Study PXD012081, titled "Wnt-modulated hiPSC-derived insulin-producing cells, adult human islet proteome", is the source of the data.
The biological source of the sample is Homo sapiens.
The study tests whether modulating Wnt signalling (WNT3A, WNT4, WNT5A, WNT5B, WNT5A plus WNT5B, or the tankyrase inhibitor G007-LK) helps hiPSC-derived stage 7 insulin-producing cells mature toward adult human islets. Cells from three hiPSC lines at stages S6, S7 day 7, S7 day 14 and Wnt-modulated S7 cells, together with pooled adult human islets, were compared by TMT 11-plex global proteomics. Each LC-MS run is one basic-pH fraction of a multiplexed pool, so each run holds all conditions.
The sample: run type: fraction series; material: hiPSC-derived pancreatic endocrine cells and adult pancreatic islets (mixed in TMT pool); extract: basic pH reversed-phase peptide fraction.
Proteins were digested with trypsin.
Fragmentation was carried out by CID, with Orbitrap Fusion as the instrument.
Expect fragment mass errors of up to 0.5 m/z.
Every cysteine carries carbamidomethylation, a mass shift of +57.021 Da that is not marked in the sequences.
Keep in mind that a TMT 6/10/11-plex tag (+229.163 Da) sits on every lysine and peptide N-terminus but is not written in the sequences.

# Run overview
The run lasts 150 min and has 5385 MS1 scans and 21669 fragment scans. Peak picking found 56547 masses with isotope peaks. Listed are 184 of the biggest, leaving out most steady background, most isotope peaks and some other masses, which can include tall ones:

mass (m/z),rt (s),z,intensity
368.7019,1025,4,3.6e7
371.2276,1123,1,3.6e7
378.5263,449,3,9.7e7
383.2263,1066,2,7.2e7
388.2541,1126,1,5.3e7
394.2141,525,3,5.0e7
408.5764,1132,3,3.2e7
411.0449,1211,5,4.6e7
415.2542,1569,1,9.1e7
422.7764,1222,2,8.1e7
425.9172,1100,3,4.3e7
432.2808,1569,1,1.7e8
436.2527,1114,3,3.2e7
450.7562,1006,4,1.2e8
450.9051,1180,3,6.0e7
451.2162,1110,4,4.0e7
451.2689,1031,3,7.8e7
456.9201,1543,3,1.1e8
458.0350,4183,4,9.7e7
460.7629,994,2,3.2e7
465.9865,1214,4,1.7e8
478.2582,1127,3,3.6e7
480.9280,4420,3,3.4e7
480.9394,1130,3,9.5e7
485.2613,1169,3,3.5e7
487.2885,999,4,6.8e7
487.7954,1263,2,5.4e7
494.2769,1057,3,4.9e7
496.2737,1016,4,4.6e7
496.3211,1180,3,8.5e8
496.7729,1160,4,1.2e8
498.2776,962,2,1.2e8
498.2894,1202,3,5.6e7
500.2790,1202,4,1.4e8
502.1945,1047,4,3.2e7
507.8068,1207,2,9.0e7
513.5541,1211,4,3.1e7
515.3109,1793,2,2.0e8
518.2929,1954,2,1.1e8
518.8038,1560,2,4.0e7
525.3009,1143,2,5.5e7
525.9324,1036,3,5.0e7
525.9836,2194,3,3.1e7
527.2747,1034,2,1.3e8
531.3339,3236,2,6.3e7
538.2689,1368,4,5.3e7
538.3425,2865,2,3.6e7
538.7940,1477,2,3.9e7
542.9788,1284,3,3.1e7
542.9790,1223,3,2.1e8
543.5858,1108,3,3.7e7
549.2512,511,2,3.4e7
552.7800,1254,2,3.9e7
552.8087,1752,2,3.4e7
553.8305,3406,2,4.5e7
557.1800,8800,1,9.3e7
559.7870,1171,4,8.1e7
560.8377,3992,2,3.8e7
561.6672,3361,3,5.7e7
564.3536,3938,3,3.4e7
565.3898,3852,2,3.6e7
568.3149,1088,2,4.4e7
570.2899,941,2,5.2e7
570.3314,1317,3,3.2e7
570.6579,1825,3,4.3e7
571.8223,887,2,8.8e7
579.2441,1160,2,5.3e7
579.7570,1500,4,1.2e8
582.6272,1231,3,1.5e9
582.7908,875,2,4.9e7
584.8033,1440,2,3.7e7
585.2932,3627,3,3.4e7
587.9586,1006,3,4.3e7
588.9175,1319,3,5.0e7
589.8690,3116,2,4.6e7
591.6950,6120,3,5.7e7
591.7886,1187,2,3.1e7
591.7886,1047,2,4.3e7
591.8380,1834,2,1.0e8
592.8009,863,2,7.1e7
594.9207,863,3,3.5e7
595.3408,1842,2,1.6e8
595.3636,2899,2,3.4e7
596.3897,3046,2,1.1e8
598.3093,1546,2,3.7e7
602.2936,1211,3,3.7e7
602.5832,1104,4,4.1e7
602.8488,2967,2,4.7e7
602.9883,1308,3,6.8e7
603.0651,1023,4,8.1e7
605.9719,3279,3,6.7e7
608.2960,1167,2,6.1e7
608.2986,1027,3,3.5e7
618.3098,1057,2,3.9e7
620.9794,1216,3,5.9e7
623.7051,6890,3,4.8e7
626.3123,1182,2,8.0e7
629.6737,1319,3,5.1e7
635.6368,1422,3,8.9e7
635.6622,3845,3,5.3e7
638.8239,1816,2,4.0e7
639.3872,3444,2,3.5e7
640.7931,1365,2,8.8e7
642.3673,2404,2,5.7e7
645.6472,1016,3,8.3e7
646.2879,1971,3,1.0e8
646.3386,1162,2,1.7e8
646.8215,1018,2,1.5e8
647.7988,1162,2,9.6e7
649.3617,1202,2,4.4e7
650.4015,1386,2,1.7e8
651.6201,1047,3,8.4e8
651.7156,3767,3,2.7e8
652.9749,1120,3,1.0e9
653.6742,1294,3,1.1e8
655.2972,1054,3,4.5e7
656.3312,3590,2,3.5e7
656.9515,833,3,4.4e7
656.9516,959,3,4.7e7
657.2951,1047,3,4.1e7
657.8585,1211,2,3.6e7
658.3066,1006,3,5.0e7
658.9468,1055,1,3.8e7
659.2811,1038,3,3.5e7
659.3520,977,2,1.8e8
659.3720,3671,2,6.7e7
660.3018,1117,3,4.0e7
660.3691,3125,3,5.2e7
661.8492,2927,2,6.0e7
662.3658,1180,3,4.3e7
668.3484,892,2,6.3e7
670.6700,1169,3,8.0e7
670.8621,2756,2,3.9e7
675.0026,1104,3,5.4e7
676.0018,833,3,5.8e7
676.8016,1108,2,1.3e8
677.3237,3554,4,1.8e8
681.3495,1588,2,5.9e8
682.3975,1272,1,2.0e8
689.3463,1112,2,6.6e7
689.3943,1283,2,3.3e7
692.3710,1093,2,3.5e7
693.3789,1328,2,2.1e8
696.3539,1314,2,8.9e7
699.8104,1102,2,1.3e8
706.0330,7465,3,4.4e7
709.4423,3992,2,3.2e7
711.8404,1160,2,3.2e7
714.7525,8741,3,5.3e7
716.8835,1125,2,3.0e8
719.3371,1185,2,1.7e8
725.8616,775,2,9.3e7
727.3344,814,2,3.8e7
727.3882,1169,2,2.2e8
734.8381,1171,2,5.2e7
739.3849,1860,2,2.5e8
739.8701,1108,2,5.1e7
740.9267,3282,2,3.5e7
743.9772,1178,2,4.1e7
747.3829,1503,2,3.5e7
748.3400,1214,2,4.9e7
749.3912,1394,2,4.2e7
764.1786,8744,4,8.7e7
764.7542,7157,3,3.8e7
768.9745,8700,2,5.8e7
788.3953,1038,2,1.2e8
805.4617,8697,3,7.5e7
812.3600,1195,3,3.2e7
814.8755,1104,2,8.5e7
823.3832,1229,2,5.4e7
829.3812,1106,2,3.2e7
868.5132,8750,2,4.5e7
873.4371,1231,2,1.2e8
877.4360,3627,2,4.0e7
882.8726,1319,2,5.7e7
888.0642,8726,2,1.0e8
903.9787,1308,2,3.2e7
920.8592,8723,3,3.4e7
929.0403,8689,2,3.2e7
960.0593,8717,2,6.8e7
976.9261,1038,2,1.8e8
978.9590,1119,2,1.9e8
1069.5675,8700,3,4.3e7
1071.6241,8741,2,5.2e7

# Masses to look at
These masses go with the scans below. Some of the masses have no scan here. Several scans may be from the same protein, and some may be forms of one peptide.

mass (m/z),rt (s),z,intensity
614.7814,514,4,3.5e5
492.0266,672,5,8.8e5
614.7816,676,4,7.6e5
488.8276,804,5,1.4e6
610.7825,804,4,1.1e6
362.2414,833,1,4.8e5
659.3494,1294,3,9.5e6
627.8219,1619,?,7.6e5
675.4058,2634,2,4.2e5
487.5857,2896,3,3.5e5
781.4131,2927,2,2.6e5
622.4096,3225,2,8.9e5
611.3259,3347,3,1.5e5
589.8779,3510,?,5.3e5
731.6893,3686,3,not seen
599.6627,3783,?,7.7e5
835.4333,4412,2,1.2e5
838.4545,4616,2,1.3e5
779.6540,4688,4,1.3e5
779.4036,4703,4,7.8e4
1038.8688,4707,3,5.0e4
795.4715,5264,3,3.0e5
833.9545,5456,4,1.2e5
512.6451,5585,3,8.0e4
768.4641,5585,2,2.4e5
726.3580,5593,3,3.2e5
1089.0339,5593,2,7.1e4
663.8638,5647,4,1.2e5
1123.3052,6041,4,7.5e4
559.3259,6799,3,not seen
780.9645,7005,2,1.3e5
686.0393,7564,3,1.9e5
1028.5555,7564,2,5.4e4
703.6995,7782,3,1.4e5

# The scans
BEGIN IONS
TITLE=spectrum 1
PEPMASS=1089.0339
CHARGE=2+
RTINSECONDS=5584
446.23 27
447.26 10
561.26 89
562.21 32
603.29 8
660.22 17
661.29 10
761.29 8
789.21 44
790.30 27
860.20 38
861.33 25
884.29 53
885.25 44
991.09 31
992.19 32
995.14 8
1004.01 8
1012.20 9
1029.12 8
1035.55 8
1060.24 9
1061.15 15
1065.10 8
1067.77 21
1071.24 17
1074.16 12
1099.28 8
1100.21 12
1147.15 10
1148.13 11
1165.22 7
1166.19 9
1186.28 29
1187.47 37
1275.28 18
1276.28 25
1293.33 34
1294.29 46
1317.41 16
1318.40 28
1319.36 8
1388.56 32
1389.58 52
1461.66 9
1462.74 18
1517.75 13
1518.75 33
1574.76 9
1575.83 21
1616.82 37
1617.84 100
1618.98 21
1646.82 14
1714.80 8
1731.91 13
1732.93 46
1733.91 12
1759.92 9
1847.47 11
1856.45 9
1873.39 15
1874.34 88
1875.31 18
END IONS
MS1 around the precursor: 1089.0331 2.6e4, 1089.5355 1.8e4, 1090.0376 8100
Hits:
  TDDVEAMSSQPALALDER (secure, 99%)
Protein: Microtubule-associated protein 1B (MAP1B, P46821)
Fragment ions: b2 (446.23) | b2 isotope (447.26) | b3 (561.26) | b3 isotope (562.21) | y5 (603.29) | b4 (660.22) | a5 (761.29) | b5 (789.21) | b5 isotope (790.30) | b6 (860.20) | b6 isotope (861.33) | y8 (884.29) | b7 (991.09) | y9-NH3 (995.14) | y9 (1012.20) | b8-H2O (1060.24) | y10 (1099.28) | b9 (1165.22) | y11 (1186.28) | b10-H2O (1275.28) | b10-NH3 (1276.28) | b10 (1293.33) | y12 (1317.41) | y13 (1388.56) | b12 (1461.66) | y14 (1517.75) | b13 (1574.76) | y15 (1616.82) | y16-NH3 (1714.80) | y16 (1731.91)

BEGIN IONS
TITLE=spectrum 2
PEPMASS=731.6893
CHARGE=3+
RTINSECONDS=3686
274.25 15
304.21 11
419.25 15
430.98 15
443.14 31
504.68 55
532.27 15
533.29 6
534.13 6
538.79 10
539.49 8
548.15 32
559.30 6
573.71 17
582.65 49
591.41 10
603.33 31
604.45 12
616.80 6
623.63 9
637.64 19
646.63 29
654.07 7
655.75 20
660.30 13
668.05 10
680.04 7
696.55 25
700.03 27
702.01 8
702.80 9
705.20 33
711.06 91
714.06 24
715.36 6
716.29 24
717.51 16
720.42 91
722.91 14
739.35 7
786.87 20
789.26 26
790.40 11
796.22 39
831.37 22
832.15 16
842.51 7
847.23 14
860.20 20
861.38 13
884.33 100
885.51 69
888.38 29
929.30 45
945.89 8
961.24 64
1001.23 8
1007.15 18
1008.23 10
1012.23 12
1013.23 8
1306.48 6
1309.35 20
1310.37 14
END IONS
Against scan 1, this peptide measures about 15.99 Da heavier. Recurring here: that scan's b4, b5, b6, y5, y8 and y9. Shifted by that mass: scan 1's b7 to 1007.15, b10 to 1309.35.
Hits:
  TDDVEAM[Oxidation]SSQPALALDER (secure, 99%)
Protein: Microtubule-associated protein 1B (MAP1B, P46821)
Fragment ions: y2 (304.21) | y3 (419.25) | y4 (532.27) | b9(2+) (591.41) | y5 (603.33) | y5 isotope (604.45) | b10(2+) (655.75) | b4 (660.30) | y13(2+) (702.80) | y6 (716.29) | b12(2+) (739.35) | b13-H2O(2+) (786.87) | b5 (789.26) | b5 isotope (790.40) | b13(2+) (796.22) | b14(2+) (831.37) | b6 (860.20) | b6 isotope (861.38) | y8 (884.33) | y8 isotope (885.51) | b15(2+) (888.38) | b16(2+) (945.89) | b7 (1007.15) | b7 isotope (1008.23) | y9 (1012.23) | y9 isotope (1013.23) | b10 (1309.35) | b10 isotope (1310.37)

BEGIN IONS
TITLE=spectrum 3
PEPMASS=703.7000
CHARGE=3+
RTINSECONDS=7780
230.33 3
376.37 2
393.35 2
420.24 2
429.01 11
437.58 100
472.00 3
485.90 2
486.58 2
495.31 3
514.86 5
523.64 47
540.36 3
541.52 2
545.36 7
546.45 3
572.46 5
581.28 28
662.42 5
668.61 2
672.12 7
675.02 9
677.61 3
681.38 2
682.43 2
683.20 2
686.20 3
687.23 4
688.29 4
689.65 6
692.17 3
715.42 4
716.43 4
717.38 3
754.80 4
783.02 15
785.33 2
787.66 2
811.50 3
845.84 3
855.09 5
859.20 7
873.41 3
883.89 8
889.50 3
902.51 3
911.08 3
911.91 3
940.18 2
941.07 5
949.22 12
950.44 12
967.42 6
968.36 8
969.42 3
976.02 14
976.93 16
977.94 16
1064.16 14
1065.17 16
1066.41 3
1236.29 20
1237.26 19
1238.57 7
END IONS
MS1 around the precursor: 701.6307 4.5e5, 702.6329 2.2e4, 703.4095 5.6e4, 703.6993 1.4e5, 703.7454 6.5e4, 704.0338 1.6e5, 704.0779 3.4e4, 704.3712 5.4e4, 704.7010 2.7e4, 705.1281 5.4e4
Hits:
  YFFFDDGN[Deamidated]GLKGNR (probable, 95%)
Protein: Signal peptidase complex subunit 3 (SPCS3, P61009)
Fragment ions: y6(2+) (437.58) | y8(2+) (523.64) | y9(2+) (581.28) | y4-NH3 (686.20) | b3 (687.23) | y12(2+) (785.33) | b5 (949.22) | b13(2+) (968.36) | b6 (1064.16) | b8 (1236.29) | b8 isotope (1237.26)

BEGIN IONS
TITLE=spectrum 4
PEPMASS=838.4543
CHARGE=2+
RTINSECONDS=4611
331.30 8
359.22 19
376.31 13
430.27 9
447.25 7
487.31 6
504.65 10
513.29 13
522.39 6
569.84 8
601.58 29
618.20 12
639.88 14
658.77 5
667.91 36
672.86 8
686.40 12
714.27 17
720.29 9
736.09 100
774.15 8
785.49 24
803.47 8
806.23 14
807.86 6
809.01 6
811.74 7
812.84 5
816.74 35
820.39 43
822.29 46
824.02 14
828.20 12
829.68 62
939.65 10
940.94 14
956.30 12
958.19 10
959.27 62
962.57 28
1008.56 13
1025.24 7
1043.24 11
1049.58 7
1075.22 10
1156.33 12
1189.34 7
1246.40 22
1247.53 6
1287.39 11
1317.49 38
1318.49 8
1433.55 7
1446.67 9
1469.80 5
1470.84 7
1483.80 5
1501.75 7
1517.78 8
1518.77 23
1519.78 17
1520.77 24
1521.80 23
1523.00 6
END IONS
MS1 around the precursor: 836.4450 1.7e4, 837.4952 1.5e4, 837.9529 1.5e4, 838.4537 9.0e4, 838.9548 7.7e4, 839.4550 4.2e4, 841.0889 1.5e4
Hits:
  EAGNINQSLMTLR (secure, 99%)
Protein: Kinesin-like protein KIF23 (KIF23, Q02241)
Fragment ions: a1 (331.30) | b1 (359.22) | b2 (430.27) | b3 (487.31) | a5 (686.40) | b5 (714.27) | y6 (720.29) | b6 (828.20) | precursor-H2O(2+) (829.68) | b7 (956.30) | y8 (962.57) | b8 (1043.24) | b9 (1156.33) | y11 (1246.40) | y11 isotope (1247.53) | b10 (1287.39) | y12 (1317.49) | y12 isotope (1318.49) | b12-H2O (1483.80) | b12 (1501.75)

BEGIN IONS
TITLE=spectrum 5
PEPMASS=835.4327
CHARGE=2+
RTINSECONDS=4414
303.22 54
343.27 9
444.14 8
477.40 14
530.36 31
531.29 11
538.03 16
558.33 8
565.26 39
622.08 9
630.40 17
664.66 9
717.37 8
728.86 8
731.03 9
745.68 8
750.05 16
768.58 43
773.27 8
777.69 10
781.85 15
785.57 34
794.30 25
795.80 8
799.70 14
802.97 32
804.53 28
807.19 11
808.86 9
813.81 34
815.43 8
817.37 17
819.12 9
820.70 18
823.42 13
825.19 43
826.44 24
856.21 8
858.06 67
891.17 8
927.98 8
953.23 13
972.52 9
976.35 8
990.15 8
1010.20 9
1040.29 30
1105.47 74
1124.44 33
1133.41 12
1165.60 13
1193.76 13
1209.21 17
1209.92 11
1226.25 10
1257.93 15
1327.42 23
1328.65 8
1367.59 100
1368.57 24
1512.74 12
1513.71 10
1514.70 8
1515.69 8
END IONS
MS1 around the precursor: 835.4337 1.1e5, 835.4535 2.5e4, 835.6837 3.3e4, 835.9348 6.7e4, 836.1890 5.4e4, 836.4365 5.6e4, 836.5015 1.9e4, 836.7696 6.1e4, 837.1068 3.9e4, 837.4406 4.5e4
Hits:
  LTSVSSSVDFDQR (secure, 99%)
Protein: Mechanosensitive cation channel TMEM63B (TMEM63B, Q5T3F8)
Fragment ions: y2 (303.22) | b1 (343.27) | b2 (444.14) | y8(2+) (477.40) | y4 (565.26) | b4 (630.40) | b5 (717.37) | b6 (804.53) | b7 (891.17) | y8 (953.23) | b8-H2O (972.52) | y9 (1040.29) | b9 (1105.47) | y12 (1327.42) | b11 (1367.59) | b11 isotope (1368.57)

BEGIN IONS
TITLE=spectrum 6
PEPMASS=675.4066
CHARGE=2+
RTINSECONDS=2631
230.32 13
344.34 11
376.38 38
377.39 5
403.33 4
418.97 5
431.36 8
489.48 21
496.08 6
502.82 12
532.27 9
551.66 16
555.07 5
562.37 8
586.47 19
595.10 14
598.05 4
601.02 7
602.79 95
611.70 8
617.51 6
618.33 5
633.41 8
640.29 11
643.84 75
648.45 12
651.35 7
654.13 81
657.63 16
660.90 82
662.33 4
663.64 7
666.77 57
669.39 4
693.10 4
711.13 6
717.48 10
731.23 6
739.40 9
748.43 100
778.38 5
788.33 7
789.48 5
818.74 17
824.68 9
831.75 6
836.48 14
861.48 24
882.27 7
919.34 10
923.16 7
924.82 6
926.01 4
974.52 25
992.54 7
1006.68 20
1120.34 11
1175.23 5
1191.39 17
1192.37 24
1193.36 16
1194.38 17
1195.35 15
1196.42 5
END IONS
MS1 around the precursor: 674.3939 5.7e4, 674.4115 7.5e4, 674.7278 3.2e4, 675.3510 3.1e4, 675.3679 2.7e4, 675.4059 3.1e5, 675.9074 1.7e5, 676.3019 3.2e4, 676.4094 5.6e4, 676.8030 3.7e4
Hits:
  NSTTDILK (secure, 99%)
Protein: Mitochondrial intermediate peptidase (MIPEP, Q99797)
Fragment ions: b1 (344.34) | y1 (376.38) | y1 isotope (377.39) | a2 (403.33) | b2 (431.36) | y2 (489.48) | b3 (532.27) | b4 (633.41) | precursor-H2O(2+) (666.77) | y4 (717.48) | b5 (748.43) | y5 (818.74) | b6 (861.48) | b7 (974.52) | y7 (1006.68)

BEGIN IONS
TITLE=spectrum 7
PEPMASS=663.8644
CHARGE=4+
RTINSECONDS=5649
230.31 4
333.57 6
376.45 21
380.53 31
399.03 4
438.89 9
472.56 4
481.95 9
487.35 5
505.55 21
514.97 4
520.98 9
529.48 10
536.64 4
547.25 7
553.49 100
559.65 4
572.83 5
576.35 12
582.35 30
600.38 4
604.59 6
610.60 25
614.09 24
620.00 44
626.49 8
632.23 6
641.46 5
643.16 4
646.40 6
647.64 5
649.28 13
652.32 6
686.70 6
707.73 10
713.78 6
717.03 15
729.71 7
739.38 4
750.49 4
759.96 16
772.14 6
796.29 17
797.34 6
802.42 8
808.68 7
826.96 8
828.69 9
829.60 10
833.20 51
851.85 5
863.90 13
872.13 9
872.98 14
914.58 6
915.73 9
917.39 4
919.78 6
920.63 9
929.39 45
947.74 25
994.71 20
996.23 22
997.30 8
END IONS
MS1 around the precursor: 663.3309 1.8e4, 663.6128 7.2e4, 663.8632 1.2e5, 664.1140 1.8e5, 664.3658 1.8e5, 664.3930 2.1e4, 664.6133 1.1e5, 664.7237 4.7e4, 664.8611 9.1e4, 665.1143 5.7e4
Hits:
  KGDIVARDEVDSLMCEK (secure, 99%)
Protein: Serine/threonine-protein kinase N2 (PKN2, Q16513)
Fragment ions: y1 (376.45) | b3(2+) (380.53) | y4(2+) (399.03) | b8(3+) (438.89) | b9(3+) (481.95) | y2 (505.55) | a1 (559.65) | b12(3+) (582.35) | b13(3+) (620.00) | b15(3+) (717.03) | b12-H2O(2+) (863.90) | b12(2+) or b4 (872.98) | b13(2+) (929.39) | y14(2+) (947.74) | b14(2+) (994.71) | y15-H2O(2+) (996.23)

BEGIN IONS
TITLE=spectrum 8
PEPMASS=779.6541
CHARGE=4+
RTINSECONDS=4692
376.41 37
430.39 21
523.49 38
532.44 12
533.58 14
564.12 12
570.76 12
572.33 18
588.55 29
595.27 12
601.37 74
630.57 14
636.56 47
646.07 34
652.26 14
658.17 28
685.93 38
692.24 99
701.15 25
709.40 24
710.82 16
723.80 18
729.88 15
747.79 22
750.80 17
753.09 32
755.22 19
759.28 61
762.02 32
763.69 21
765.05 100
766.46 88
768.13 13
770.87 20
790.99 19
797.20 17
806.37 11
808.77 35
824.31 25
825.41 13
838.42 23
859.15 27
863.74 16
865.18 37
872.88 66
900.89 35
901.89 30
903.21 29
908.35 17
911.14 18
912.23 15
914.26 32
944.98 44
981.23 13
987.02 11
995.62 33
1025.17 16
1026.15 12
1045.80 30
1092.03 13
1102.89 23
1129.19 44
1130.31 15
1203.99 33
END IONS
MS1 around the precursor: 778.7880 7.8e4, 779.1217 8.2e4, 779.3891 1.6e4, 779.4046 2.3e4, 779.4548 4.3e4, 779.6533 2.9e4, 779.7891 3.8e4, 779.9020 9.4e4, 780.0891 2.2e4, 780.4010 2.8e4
Hits:
  KIAELEEEQSQGSTTNSDWM[Oxidation]K picked at isotope +1 (probable, 85%)
  KIAELEEEQSQ[Deamidated]GSTTNSDWM[Oxidation]K (outside chance, 10%)
Protein: Microtubule-associated protein 1B (MAP1B, P46821)
Fragment ions under the best match: y1 (376.41) | y2 (523.49) | y7(2+) (564.12) | b6(2+) (572.33) | b7(2+) (636.56) | y9(2+) (658.17) | b8(2+) (701.15) | y3 (709.40) | y11(2+) (750.80) | b9(2+) (765.05) | b10(2+) (808.77) | b11-H2O(2+) (863.74) | b11(2+) (872.88) | b4 or b12(2+) (900.89) | b13(2+) (944.98) | y15(2+) (987.02) | b15(2+) (1045.80) | b16(2+) (1102.89) | b18(2+) (1203.99)

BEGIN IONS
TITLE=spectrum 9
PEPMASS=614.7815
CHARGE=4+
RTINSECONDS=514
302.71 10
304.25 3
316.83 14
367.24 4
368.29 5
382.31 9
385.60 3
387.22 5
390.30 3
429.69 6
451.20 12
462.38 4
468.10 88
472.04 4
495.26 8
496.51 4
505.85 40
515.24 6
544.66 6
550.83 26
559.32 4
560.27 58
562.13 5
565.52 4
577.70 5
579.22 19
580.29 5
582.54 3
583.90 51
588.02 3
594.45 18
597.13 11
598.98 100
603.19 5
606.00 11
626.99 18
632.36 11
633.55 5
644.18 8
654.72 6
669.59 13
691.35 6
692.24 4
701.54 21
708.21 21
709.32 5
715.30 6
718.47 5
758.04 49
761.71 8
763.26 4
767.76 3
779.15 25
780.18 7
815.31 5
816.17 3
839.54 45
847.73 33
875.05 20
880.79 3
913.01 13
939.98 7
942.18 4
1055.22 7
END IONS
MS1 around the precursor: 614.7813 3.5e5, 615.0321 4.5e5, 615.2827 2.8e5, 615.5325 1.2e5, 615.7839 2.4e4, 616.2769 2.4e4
Hits:
  HQHMHDRDDLYAEQM[Oxidation]ER (secure, 99%)
Protein: FACT complex subunit SPT16 (SUPT16H, Q9Y5B9)
Fragment ions: y2 (304.25) | b3(2+) (316.83) | b1 (367.24) | b4(2+) (382.31) | y3 (451.20) | b9(3+) (468.10) | b2 (495.26) | b10(3+) (505.85) | b11(3+) (560.27) | y4 (579.22) | y4 isotope (580.29) | b12(3+) (583.90) | b13(3+) (626.99) | b3 (632.36) | b3 isotope (633.55) | b8(2+) (644.18) | b14(3+) (669.59) | b9(2+) (701.54) | y5 (708.21) | y5 isotope (709.32) | b10(2+) (758.04) | b4 (763.26) | y12(2+) or y6 (779.15) | b11(2+) (839.54) | y13(2+) (847.73) | b12(2+) (875.05) | y14(2+) (913.01)

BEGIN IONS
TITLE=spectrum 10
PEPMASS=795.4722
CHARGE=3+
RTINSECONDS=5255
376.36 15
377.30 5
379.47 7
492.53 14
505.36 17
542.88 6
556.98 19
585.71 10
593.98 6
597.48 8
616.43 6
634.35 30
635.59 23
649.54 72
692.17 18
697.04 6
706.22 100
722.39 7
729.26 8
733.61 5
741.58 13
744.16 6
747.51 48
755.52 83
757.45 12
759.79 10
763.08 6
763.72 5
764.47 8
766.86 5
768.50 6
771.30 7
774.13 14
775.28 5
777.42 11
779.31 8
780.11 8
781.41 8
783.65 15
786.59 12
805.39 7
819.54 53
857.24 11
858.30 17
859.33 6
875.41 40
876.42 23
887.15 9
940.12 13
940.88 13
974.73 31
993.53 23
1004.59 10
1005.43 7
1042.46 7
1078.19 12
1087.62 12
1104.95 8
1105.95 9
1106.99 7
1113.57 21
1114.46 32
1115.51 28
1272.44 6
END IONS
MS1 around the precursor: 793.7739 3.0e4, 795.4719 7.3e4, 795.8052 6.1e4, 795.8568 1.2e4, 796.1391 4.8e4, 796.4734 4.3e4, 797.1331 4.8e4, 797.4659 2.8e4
Hits:
  AVKPEEGQLVQLEEK (secure, 99%)
Protein: ATP-binding cassette sub-family C member 5 (ABCC5, O15440)
Fragment ions: y1 (376.36) | y1 isotope (377.30) | b3(2+) (379.47) | b5(2+) (492.53) | y2 (505.36) | b6(2+) (556.98) | b7(2+) (585.71) | y3-H2O (616.43) | y3 (634.35) | b8(2+) (649.54) | b9-H2O(2+) (697.04) | b9(2+) (706.22) | y4 (747.51) | b10(2+) (755.52) | b11(2+) (819.54) | y5 (875.41) | y5 isotope (876.42) | y6 (974.73) | y13(2+) (993.53) | y7 (1087.62)

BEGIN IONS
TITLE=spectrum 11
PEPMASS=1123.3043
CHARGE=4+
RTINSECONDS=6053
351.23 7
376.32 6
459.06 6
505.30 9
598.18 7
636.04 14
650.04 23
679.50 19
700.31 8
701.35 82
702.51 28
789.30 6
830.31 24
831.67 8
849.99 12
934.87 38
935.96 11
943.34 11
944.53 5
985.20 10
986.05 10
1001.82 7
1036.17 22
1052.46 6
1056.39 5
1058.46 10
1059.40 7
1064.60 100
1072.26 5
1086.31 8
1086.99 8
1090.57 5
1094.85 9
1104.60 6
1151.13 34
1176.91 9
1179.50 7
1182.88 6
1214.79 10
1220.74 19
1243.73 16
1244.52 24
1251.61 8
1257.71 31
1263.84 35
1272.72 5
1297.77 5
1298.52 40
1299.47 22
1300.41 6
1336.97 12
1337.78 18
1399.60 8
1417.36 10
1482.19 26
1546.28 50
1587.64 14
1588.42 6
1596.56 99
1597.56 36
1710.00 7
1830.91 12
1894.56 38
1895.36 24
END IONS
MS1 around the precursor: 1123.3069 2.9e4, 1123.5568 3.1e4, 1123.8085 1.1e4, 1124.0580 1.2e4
Hits:
  EVTKGPAESPDEGITTTEGEGECEQTPEELEPVEK picked at isotope +1 (probable, 95%)
Protein: Microtubule-associated protein 1B (MAP1B, P46821)
Fragment ions: y4(2+) (351.23) | y1 (376.32) | b4(2+) (459.06) | y2 (505.30) | b8(2+) (636.04) | y9(2+) (650.04) | b9(2+) (679.50) | y10(2+) (700.31) | y4 (701.35) | y4 isotope (702.51) | y5 (830.31) | b12(2+) (849.99) | b14(2+) (934.87) | y6 (943.34) | y6 isotope (944.53) | b15(2+) (985.20) | y15(2+) (1001.82) | b16(2+) (1036.17) | b6-H2O (1052.46) | y7 (1072.26) | b17(2+) (1086.99) | y17(2+) (1094.85) | b18(2+) (1151.13) | b19(2+) (1179.50) | b20(2+) (1244.52) | y20-H2O(2+) (1251.61) | b21(2+) (1272.72) | y9 (1298.52) | y9 isotope (1299.47) | b22(2+) (1336.97) | y10 (1399.60) | b23(2+) (1417.36) | b24(2+) (1482.19) | b26-NH3(2+) or b26-H2O(2+) (1587.64) | b26(2+) (1596.56) | y29(2+) (1710.00) | b31(2+) (1894.56)

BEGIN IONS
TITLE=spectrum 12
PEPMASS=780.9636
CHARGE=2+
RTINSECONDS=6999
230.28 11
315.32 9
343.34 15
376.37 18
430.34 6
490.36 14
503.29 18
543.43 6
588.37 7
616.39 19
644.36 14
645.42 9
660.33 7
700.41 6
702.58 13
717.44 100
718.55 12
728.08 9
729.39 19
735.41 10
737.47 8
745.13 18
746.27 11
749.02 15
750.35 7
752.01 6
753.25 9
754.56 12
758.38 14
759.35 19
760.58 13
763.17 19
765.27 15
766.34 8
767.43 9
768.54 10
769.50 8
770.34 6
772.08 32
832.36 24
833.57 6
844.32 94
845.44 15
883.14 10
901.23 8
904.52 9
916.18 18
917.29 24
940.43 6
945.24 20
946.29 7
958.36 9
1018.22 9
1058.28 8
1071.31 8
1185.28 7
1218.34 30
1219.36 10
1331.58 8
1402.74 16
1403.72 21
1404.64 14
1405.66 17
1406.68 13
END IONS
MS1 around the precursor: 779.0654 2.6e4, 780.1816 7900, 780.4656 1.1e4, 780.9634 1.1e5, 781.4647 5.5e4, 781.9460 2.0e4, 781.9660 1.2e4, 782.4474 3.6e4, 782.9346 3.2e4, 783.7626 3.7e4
Hits:
  ICILDGGINK (secure, 99%)
Protein: TBC domain-containing protein kinase-like protein (TBCK, Q8TEA7)
Fragment ions: a1 (315.32) | b1 (343.34) | y1 (376.37) | y2 (490.36) | b2 (503.29) | a3 (588.37) | b3 (616.39) | y4 (660.33) | y5-NH3 (700.41) | y5 (717.44) | y5 isotope (718.55) | b4 (729.39) | precursor-H2O(2+) (772.08) | y6 (832.36) | b5 (844.32) | b5 isotope (845.44) | b7-H2O (940.43) | b7 (958.36)

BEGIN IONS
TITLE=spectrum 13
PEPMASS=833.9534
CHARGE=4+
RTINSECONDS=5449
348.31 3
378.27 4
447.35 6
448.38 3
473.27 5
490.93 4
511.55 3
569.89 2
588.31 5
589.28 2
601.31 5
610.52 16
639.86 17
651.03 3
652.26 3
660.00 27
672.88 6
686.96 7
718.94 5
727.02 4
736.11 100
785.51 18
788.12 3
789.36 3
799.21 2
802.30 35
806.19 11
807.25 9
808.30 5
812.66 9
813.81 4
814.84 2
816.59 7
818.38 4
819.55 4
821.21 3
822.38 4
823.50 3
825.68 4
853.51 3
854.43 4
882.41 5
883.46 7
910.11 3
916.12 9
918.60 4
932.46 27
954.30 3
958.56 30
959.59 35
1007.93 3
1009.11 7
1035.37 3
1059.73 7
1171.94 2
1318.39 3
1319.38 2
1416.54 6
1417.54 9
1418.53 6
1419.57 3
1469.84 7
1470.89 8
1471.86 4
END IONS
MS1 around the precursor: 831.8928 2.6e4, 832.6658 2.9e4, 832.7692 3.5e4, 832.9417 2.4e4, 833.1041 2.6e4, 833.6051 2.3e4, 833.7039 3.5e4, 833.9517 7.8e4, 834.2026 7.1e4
Hits:
  ENDMSPSNNVVPIHVPPTTENKPK picked at isotope +1 (outside chance, 35%)
  ENDMSPSNN[Deamidated]VVPIHVPPTTENKPK (outside chance, 20%)
  ENDMSPSN[Deamidated]NVVPIHVPPTTENKPK (outside chance, 20%)
  EN[Deamidated]DMSPSNNVVPIHVPPTTENKPK (outside chance, 10%)
Protein: Ras-related protein Rab-11A (RAB11A, P62491)
Fragment ions under the best match: b3 (588.31) | b3 isotope (589.28) | b5 (806.19) | y3-H2O (812.66) | b14(2+) (882.41) | y12(2+) (910.11) | b15(2+) (932.46) | y13(2+) (958.56) | y14(2+) (1007.93) | b11 (1416.54)

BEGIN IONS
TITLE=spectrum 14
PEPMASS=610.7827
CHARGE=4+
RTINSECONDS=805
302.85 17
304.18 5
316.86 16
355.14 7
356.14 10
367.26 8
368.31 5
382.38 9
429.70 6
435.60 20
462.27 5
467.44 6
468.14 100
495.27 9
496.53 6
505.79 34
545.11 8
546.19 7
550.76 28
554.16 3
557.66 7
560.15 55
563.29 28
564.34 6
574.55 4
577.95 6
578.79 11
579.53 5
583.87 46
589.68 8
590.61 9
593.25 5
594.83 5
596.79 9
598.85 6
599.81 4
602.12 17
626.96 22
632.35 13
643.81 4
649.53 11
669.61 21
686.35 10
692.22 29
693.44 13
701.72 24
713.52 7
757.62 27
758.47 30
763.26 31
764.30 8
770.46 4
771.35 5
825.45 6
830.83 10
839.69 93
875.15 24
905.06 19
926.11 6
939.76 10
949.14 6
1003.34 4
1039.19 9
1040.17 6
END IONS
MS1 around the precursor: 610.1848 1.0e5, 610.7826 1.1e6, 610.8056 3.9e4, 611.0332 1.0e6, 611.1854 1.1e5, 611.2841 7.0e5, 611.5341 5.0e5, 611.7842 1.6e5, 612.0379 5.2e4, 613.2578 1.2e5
Relative to scan 9, the neutral mass is about 16.00 Da lighter. Shared peaks include scan 9's b3(2+), b9(2+), b9(3+), b10(3+), b12(2+), b12(3+), b14(3+) and y2. Shifted by that mass, divided by the ion's charge: scan 9's y4 to 563.29, y5 to 692.22, y14(2+) to 905.06.
Hits:
  HQHMHDRDDLYAEQMER (secure, 99%)
Protein: FACT complex subunit SPT16 (SUPT16H, Q9Y5B9)
Fragment ions: y2 (304.18) | b3(2+) (316.86) | b1 (367.26) | b4(2+) or y6(2+) (382.38) | b9(3+) (468.14) | b2 (495.27) | b10(3+) (505.79) | y13(3+) or b11(3+) (560.15) | y4 (563.29) | y4 isotope (564.34) | b12(3+) (583.87) | b3 (632.35) | y15(3+) (649.53) | b14(3+) (669.61) | y5 (692.22) | b9(2+) (701.72) | y11(2+) (713.52) | y6 or b4 (763.26) | b11(2+) or y13(2+) (839.69) | b12(2+) (875.15) | y14(2+) (905.06) | b13(2+) (939.76) | b14(2+) (1003.34)

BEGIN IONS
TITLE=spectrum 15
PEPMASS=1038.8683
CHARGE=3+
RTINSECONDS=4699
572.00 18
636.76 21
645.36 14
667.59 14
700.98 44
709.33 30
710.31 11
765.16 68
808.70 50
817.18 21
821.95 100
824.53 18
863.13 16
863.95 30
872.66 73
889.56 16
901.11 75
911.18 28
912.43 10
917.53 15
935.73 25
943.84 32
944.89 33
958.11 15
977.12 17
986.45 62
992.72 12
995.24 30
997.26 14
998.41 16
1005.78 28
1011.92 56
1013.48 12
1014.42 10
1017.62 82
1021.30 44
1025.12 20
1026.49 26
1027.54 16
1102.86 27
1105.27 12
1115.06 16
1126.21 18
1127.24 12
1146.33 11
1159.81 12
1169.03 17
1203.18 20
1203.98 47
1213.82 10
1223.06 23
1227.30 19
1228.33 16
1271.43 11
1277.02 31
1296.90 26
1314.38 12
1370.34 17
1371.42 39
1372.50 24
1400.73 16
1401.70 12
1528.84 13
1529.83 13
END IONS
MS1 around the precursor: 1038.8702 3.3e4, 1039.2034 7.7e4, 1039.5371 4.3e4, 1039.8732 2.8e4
Hits:
  KIAELEEEQSQGSTTNSDWM[Oxidation]K (secure, 99%)
Protein: Microtubule-associated protein 1B (MAP1B, P46821)
Fragment ions: b6(2+) (572.00) | b8(2+) (700.98) | y3 (709.33) | y3 isotope (710.31) | b9(2+) (765.16) | b10(2+) (808.70) | b11(2+) (872.66) | b12(2+) (901.11) | y5 (911.18) | b13(2+) (944.89) | b14(2+) (995.24) | b5 (1013.48) | b16(2+) (1102.86) | b17(2+) (1146.33) | b18(2+) (1203.98) | y8 (1227.30) | y8 isotope (1228.33) | b19(2+) (1296.90) | y9 (1314.38) | b20(2+) (1370.34) | y10 (1371.42) | y10 isotope (1372.50) | b8 (1400.73) | b8 isotope (1401.70) | b9 (1528.84) | b9 isotope (1529.83)

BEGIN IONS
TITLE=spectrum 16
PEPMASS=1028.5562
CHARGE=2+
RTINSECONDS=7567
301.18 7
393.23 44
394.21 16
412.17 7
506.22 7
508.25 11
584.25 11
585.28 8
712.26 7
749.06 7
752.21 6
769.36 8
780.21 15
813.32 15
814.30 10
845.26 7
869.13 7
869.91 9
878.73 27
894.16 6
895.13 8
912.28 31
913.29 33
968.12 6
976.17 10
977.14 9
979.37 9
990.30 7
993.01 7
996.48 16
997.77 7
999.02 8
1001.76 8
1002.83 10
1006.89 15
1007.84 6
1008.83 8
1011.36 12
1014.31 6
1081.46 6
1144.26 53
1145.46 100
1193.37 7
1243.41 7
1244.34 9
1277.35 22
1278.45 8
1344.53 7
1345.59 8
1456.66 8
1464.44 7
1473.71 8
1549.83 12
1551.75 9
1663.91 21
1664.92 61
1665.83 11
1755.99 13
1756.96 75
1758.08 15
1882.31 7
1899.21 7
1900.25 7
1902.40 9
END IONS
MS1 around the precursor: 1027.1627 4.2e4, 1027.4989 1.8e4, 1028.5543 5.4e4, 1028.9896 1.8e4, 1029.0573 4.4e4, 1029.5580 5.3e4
Hits:
  APGEQTVPALNLQN[Deamidated]AFR (probable, 95%)
Protein: FACT complex subunit SPT16 (SUPT16H, Q9Y5B9)
Fragment ions: b1 (301.18) | y3 (393.23) | y3 isotope (394.21) | y4 (508.25) | b4 (584.25) | b5 (712.26) | b6 (813.32) | b6 isotope (814.30) | y7-H2O (845.26) | y16(2+) (878.73) | b7 (912.28) | y8 (976.17) | y10 (1144.26) | b10 (1193.37) | y12 (1344.53) | b14 (1663.91) | y16 (1755.99)

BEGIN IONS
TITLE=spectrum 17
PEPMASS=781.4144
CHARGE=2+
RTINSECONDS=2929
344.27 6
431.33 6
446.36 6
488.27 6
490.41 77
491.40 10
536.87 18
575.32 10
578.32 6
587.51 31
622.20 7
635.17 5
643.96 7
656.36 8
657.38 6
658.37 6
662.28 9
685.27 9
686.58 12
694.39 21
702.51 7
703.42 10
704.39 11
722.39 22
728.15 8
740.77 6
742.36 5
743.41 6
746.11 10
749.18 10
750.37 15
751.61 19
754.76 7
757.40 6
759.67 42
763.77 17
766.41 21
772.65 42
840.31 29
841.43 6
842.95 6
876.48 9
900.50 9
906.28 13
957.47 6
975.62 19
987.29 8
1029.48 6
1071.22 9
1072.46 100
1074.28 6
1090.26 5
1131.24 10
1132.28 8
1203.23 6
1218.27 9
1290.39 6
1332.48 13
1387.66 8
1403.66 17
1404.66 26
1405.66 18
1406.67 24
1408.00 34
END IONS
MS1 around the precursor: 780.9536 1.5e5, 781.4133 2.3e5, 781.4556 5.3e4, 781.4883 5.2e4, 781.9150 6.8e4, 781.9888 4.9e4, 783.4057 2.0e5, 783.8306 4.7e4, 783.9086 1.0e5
Hits:
  NSGSFPSPSISPR (secure, 99%)
Protein: Microtubule-associated tumor suppressor 1 (MTUS1, Q9ULD2)
Fragment ions: b1 (344.27) | b2 (431.33) | b3 (488.27) | b4 (575.32) | y6 (656.36) | a5 (694.39) | b5-H2O (704.39) | b5 (722.39) | y7 (743.41) | precursor-H2O(2+) (772.65) | y8 (840.31) | y8 isotope (841.43) | b7 (906.28) | y9 (987.29) | b9-H2O (1072.46) | b12 (1387.66)

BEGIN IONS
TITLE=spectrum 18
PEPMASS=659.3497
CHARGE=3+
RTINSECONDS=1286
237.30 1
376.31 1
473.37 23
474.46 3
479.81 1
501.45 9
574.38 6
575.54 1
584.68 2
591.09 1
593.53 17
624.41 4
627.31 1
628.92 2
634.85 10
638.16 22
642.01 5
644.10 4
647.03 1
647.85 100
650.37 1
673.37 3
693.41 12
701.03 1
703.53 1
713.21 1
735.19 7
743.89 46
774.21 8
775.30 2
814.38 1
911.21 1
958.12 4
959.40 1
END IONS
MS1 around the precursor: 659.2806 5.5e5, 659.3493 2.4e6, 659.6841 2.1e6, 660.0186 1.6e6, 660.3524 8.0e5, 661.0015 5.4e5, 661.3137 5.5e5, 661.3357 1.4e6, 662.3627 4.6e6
Hits: none found

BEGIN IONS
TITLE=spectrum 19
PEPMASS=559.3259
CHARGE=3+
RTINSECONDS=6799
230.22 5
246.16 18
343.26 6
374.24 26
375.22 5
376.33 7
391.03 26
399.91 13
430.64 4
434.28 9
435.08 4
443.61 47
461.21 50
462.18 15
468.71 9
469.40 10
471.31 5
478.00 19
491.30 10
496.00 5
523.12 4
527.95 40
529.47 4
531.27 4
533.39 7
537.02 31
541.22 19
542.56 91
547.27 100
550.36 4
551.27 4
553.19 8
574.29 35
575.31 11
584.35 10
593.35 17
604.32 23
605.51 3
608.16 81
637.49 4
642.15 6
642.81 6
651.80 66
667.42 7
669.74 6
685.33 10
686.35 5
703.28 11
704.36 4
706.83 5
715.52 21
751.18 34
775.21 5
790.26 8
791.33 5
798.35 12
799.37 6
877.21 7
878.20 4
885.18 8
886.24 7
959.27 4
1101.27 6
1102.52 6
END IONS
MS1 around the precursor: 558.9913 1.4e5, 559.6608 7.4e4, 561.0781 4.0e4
Hits:
  QLLTLSSELSQAR picked at isotope +1 (probable, 90%)
Protein: Ezrin (EZR, P15311)
Fragment ions: y2 (246.16) | y3 (374.24) | y3 isotope (375.22) | b5(2+) (399.91) | b6-H2O(2+) (434.28) | b6(2+) (443.61) | y4 (461.21) | y4 isotope (462.18) | b2 (471.31) | b7-H2O(2+) (478.00) | y9(2+) (496.00) | b8-H2O(2+) (542.56) | y5 (574.29) | y5 isotope (575.31) | b3 (584.35) | b9(2+) (608.16) | b10(2+) (651.80) | b4-H2O (667.42) | b4 (685.33) | y6 (703.28) | y6 isotope (704.36) | b11(2+) (715.52) | b12(2+) (751.18) | y7 (790.26) | y7 isotope (791.33) | b5 (798.35) | b5 isotope (799.37)

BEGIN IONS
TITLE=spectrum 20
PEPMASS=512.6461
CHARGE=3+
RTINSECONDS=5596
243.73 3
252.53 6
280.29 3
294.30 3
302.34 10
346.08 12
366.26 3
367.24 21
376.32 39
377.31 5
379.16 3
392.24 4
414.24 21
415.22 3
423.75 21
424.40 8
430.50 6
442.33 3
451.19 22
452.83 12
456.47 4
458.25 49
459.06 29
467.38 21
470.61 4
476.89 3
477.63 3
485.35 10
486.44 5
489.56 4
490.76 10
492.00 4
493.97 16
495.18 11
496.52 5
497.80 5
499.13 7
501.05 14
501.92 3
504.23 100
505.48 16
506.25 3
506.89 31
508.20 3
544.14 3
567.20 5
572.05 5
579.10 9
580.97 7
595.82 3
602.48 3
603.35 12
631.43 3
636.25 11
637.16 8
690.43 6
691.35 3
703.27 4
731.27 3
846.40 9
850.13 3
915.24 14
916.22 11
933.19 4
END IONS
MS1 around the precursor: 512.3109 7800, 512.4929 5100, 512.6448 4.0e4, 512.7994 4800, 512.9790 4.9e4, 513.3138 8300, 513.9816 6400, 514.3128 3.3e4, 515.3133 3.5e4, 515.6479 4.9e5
Hits:
  LLYAGADVQK (probable, 95%)
Protein: Ankyrin repeat and SOCS box protein 5 (ASB5, Q8WWX0)
Fragment ions: y3(2+) (302.34) | y1 (376.32) | y1 isotope (377.31) | y6(2+) (423.75) | b2 (456.47) | b7-H2O(2+) (458.25) | b7(2+) (467.38) | y2 (504.23) | precursor-H2O(3+) (506.89) | y3 (603.35) | b4 (690.43) | b4 isotope (691.35) | y6 (846.40)

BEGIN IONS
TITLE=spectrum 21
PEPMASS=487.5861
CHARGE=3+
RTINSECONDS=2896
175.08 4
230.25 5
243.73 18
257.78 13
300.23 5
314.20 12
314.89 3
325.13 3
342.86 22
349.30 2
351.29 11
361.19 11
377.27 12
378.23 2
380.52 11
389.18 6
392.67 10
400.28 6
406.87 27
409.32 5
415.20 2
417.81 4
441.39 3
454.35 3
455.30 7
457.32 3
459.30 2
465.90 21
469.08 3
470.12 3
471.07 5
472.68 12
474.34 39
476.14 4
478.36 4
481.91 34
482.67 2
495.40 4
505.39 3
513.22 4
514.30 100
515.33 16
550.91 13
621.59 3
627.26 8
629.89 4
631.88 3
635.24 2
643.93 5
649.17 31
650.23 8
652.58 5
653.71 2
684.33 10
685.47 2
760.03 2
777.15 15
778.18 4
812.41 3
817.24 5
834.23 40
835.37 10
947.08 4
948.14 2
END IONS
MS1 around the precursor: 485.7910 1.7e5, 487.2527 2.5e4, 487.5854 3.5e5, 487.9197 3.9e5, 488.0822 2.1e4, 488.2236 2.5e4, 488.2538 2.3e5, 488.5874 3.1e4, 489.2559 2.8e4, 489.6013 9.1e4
Hits:
  FHLGQCQWR (secure, 99%)
Protein: Histone acetyltransferase KAT8 (KAT8, Q9H7Z6)
Fragment ions: y1 (175.08) | b2(2+) (257.78) | b3(2+) (314.20) | y4(2+) (325.13) | b4(2+) (342.86) | y2 (361.19) | b1 (377.27) | b1 isotope (378.23) | y5(2+) (389.18) | b5(2+) (406.87) | y6(2+) (417.81) | y7(2+) (474.34) | precursor-H2O(3+) (481.91) | b2 (514.30) | b2 isotope (515.33) | b7(2+) (550.91) | b3 (627.26) | b8(2+) (643.93) | y4 (649.17) | y4 isotope (650.23) | b4 (684.33) | b4 isotope (685.47) | y5 (777.15) | y5 isotope (778.18) | b5 (812.41) | y6 (834.23) | y6 isotope (835.37)

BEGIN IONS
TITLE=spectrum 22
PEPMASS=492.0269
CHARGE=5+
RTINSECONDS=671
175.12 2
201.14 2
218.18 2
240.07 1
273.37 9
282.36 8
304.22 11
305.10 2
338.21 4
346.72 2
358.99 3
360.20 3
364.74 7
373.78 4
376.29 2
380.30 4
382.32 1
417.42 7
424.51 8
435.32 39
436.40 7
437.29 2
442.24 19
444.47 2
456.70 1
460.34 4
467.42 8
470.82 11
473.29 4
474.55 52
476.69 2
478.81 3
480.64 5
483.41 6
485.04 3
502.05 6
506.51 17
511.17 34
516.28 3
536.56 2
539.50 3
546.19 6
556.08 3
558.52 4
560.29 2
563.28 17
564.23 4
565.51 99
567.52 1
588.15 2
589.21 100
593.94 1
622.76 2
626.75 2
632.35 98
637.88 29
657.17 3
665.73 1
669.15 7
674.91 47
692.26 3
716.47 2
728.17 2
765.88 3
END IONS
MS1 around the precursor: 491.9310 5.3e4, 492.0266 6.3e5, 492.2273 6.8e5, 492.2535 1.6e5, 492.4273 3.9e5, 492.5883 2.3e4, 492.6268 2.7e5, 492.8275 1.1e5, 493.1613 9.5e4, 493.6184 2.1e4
Against scan 14, this peptide measures about 16.00 Da heavier. Recurring here: scan 14's b3, y2, y4 and y5. Shifted by that mass, divided by the ion's charge: that scan's b10(3+) to 511.17, b12(3+) to 589.21, b14(3+) to 674.91.
Hits:
  HQHM[Oxidation]HDRDDLYAEQMER (secure, 98%)
Protein: FACT complex subunit SPT16 (SUPT16H, Q9Y5B9)
Fragment ions: y2 (304.22) | y3 (435.32) | y3 isotope (436.40) | a2 (467.42) | b10(3+) (511.17) | y4 (563.28) | y4 isotope (564.23) | b11(3+) (565.51) | b12(3+) (589.21) | b3 (632.35) | b14(3+) (674.91) | y5 (692.26) | b10(2+) (765.88)

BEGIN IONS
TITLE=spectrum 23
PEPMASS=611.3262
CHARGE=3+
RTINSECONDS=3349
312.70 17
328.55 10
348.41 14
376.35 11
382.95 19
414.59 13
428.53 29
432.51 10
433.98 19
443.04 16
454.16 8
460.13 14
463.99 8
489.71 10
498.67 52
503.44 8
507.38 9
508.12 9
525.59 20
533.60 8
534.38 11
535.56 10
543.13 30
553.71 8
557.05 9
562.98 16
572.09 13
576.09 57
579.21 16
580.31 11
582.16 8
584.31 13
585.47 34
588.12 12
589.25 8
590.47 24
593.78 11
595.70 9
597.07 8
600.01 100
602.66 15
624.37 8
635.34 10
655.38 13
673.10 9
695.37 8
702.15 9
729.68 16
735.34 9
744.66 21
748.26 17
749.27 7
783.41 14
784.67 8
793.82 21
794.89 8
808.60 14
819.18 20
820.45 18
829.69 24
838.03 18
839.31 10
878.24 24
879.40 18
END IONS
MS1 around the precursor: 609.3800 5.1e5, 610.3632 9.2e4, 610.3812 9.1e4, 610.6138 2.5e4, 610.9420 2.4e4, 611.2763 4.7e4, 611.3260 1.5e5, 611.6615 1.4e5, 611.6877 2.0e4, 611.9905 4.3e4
Hits:
  LQLAQTEACQDVAR (probable, 90%)
Protein: Consortin (CNST, Q6PJW8)
Fragment ions: b2-NH3 (454.16) | y4 (460.13) | b7-H2O(2+) (498.67) | b7(2+) (507.38) | b8(2+) (543.13) | b3 (584.31) | y5 (588.12) | b4 (655.38) | b11(2+) (744.66) | y6 (748.26) | y6 isotope (749.27) | b5 (783.41) | b13(2+) (829.69)

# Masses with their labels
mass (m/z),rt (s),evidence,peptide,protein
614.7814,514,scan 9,HQHMHDRDDLYAEQM[Oxidation]ER,SUPT16H
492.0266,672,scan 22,HQHM[Oxidation]HDRDDLYAEQMER,SUPT16H
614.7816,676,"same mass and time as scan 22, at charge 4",HQHM[Oxidation]HDRDDLYAEQMER,SUPT16H
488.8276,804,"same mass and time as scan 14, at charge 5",HQHMHDRDDLYAEQMER,SUPT16H
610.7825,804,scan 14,HQHMHDRDDLYAEQMER,SUPT16H
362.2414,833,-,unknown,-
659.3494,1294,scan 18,unknown,-
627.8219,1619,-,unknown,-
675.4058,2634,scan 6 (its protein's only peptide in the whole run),NSTTDILK,MIPEP (rests on one peptide)
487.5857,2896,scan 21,FHLGQCQWR,KAT8
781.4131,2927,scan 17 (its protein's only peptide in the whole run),NSGSFPSPSISPR,MTUS1 (rests on one peptide)
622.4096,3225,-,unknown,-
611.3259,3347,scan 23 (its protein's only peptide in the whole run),LQLAQTEACQDVAR,CNST (rests on one peptide)
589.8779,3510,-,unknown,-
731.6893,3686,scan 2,TDDVEAM[Oxidation]SSQPALALDER,MAP1B
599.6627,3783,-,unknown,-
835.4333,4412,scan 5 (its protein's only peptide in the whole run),LTSVSSSVDFDQR,TMEM63B (rests on one peptide)
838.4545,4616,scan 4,EAGNINQSLMTLR,KIF23
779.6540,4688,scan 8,KIAELEEEQSQGSTTNSDWM[Oxidation]K picked at isotope +1,MAP1B
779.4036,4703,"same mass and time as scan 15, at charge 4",KIAELEEEQSQGSTTNSDWM[Oxidation]K,MAP1B
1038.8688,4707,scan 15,KIAELEEEQSQGSTTNSDWM[Oxidation]K,MAP1B
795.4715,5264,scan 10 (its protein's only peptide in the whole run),AVKPEEGQLVQLEEK,ABCC5 (rests on one peptide)
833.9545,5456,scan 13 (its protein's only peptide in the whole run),ENDMSPSNNVVPIHVPPTTENKPK picked at isotope +1 (modification uncertain),RAB11A (rests on one peptide)
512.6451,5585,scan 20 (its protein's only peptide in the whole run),LLYAGADVQK,ASB5 (rests on one peptide)
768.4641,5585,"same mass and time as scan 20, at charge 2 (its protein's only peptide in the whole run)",LLYAGADVQK,ASB5 (rests on one peptide)
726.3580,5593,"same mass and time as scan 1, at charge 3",TDDVEAMSSQPALALDER,MAP1B
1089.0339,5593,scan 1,TDDVEAMSSQPALALDER,MAP1B
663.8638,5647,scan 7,KGDIVARDEVDSLMCEK,PKN2
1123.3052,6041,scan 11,EVTKGPAESPDEGITTTEGEGECEQTPEELEPVEK picked at isotope +1,MAP1B
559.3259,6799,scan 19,QLLTLSSELSQAR picked at isotope +1,EZR
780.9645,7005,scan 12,ICILDGGINK,TBCK
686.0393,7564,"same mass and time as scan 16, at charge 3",APGEQTVPALNLQN[Deamidated]AFR,SUPT16H
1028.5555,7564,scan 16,APGEQTVPALNLQN[Deamidated]AFR,SUPT16H
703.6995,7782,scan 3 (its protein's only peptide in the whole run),YFFFDDGN[Deamidated]GLKGNR,SPCS3 (rests on one peptide)

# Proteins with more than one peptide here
- Scans 1, 2, 8, 11 and 15: 3 peptides of Microtubule-associated protein 1B (MAP1B, P46821). These scans cover residues 327-347, 883-917 and 1478-1495 of its 2468 residues.
- Scans 9, 14, 16 and 22: 2 peptides of FACT complex subunit SPT16 (SUPT16H, Q9Y5B9). These scans cover residues 607-623 and 754-770 of its 1047 residues.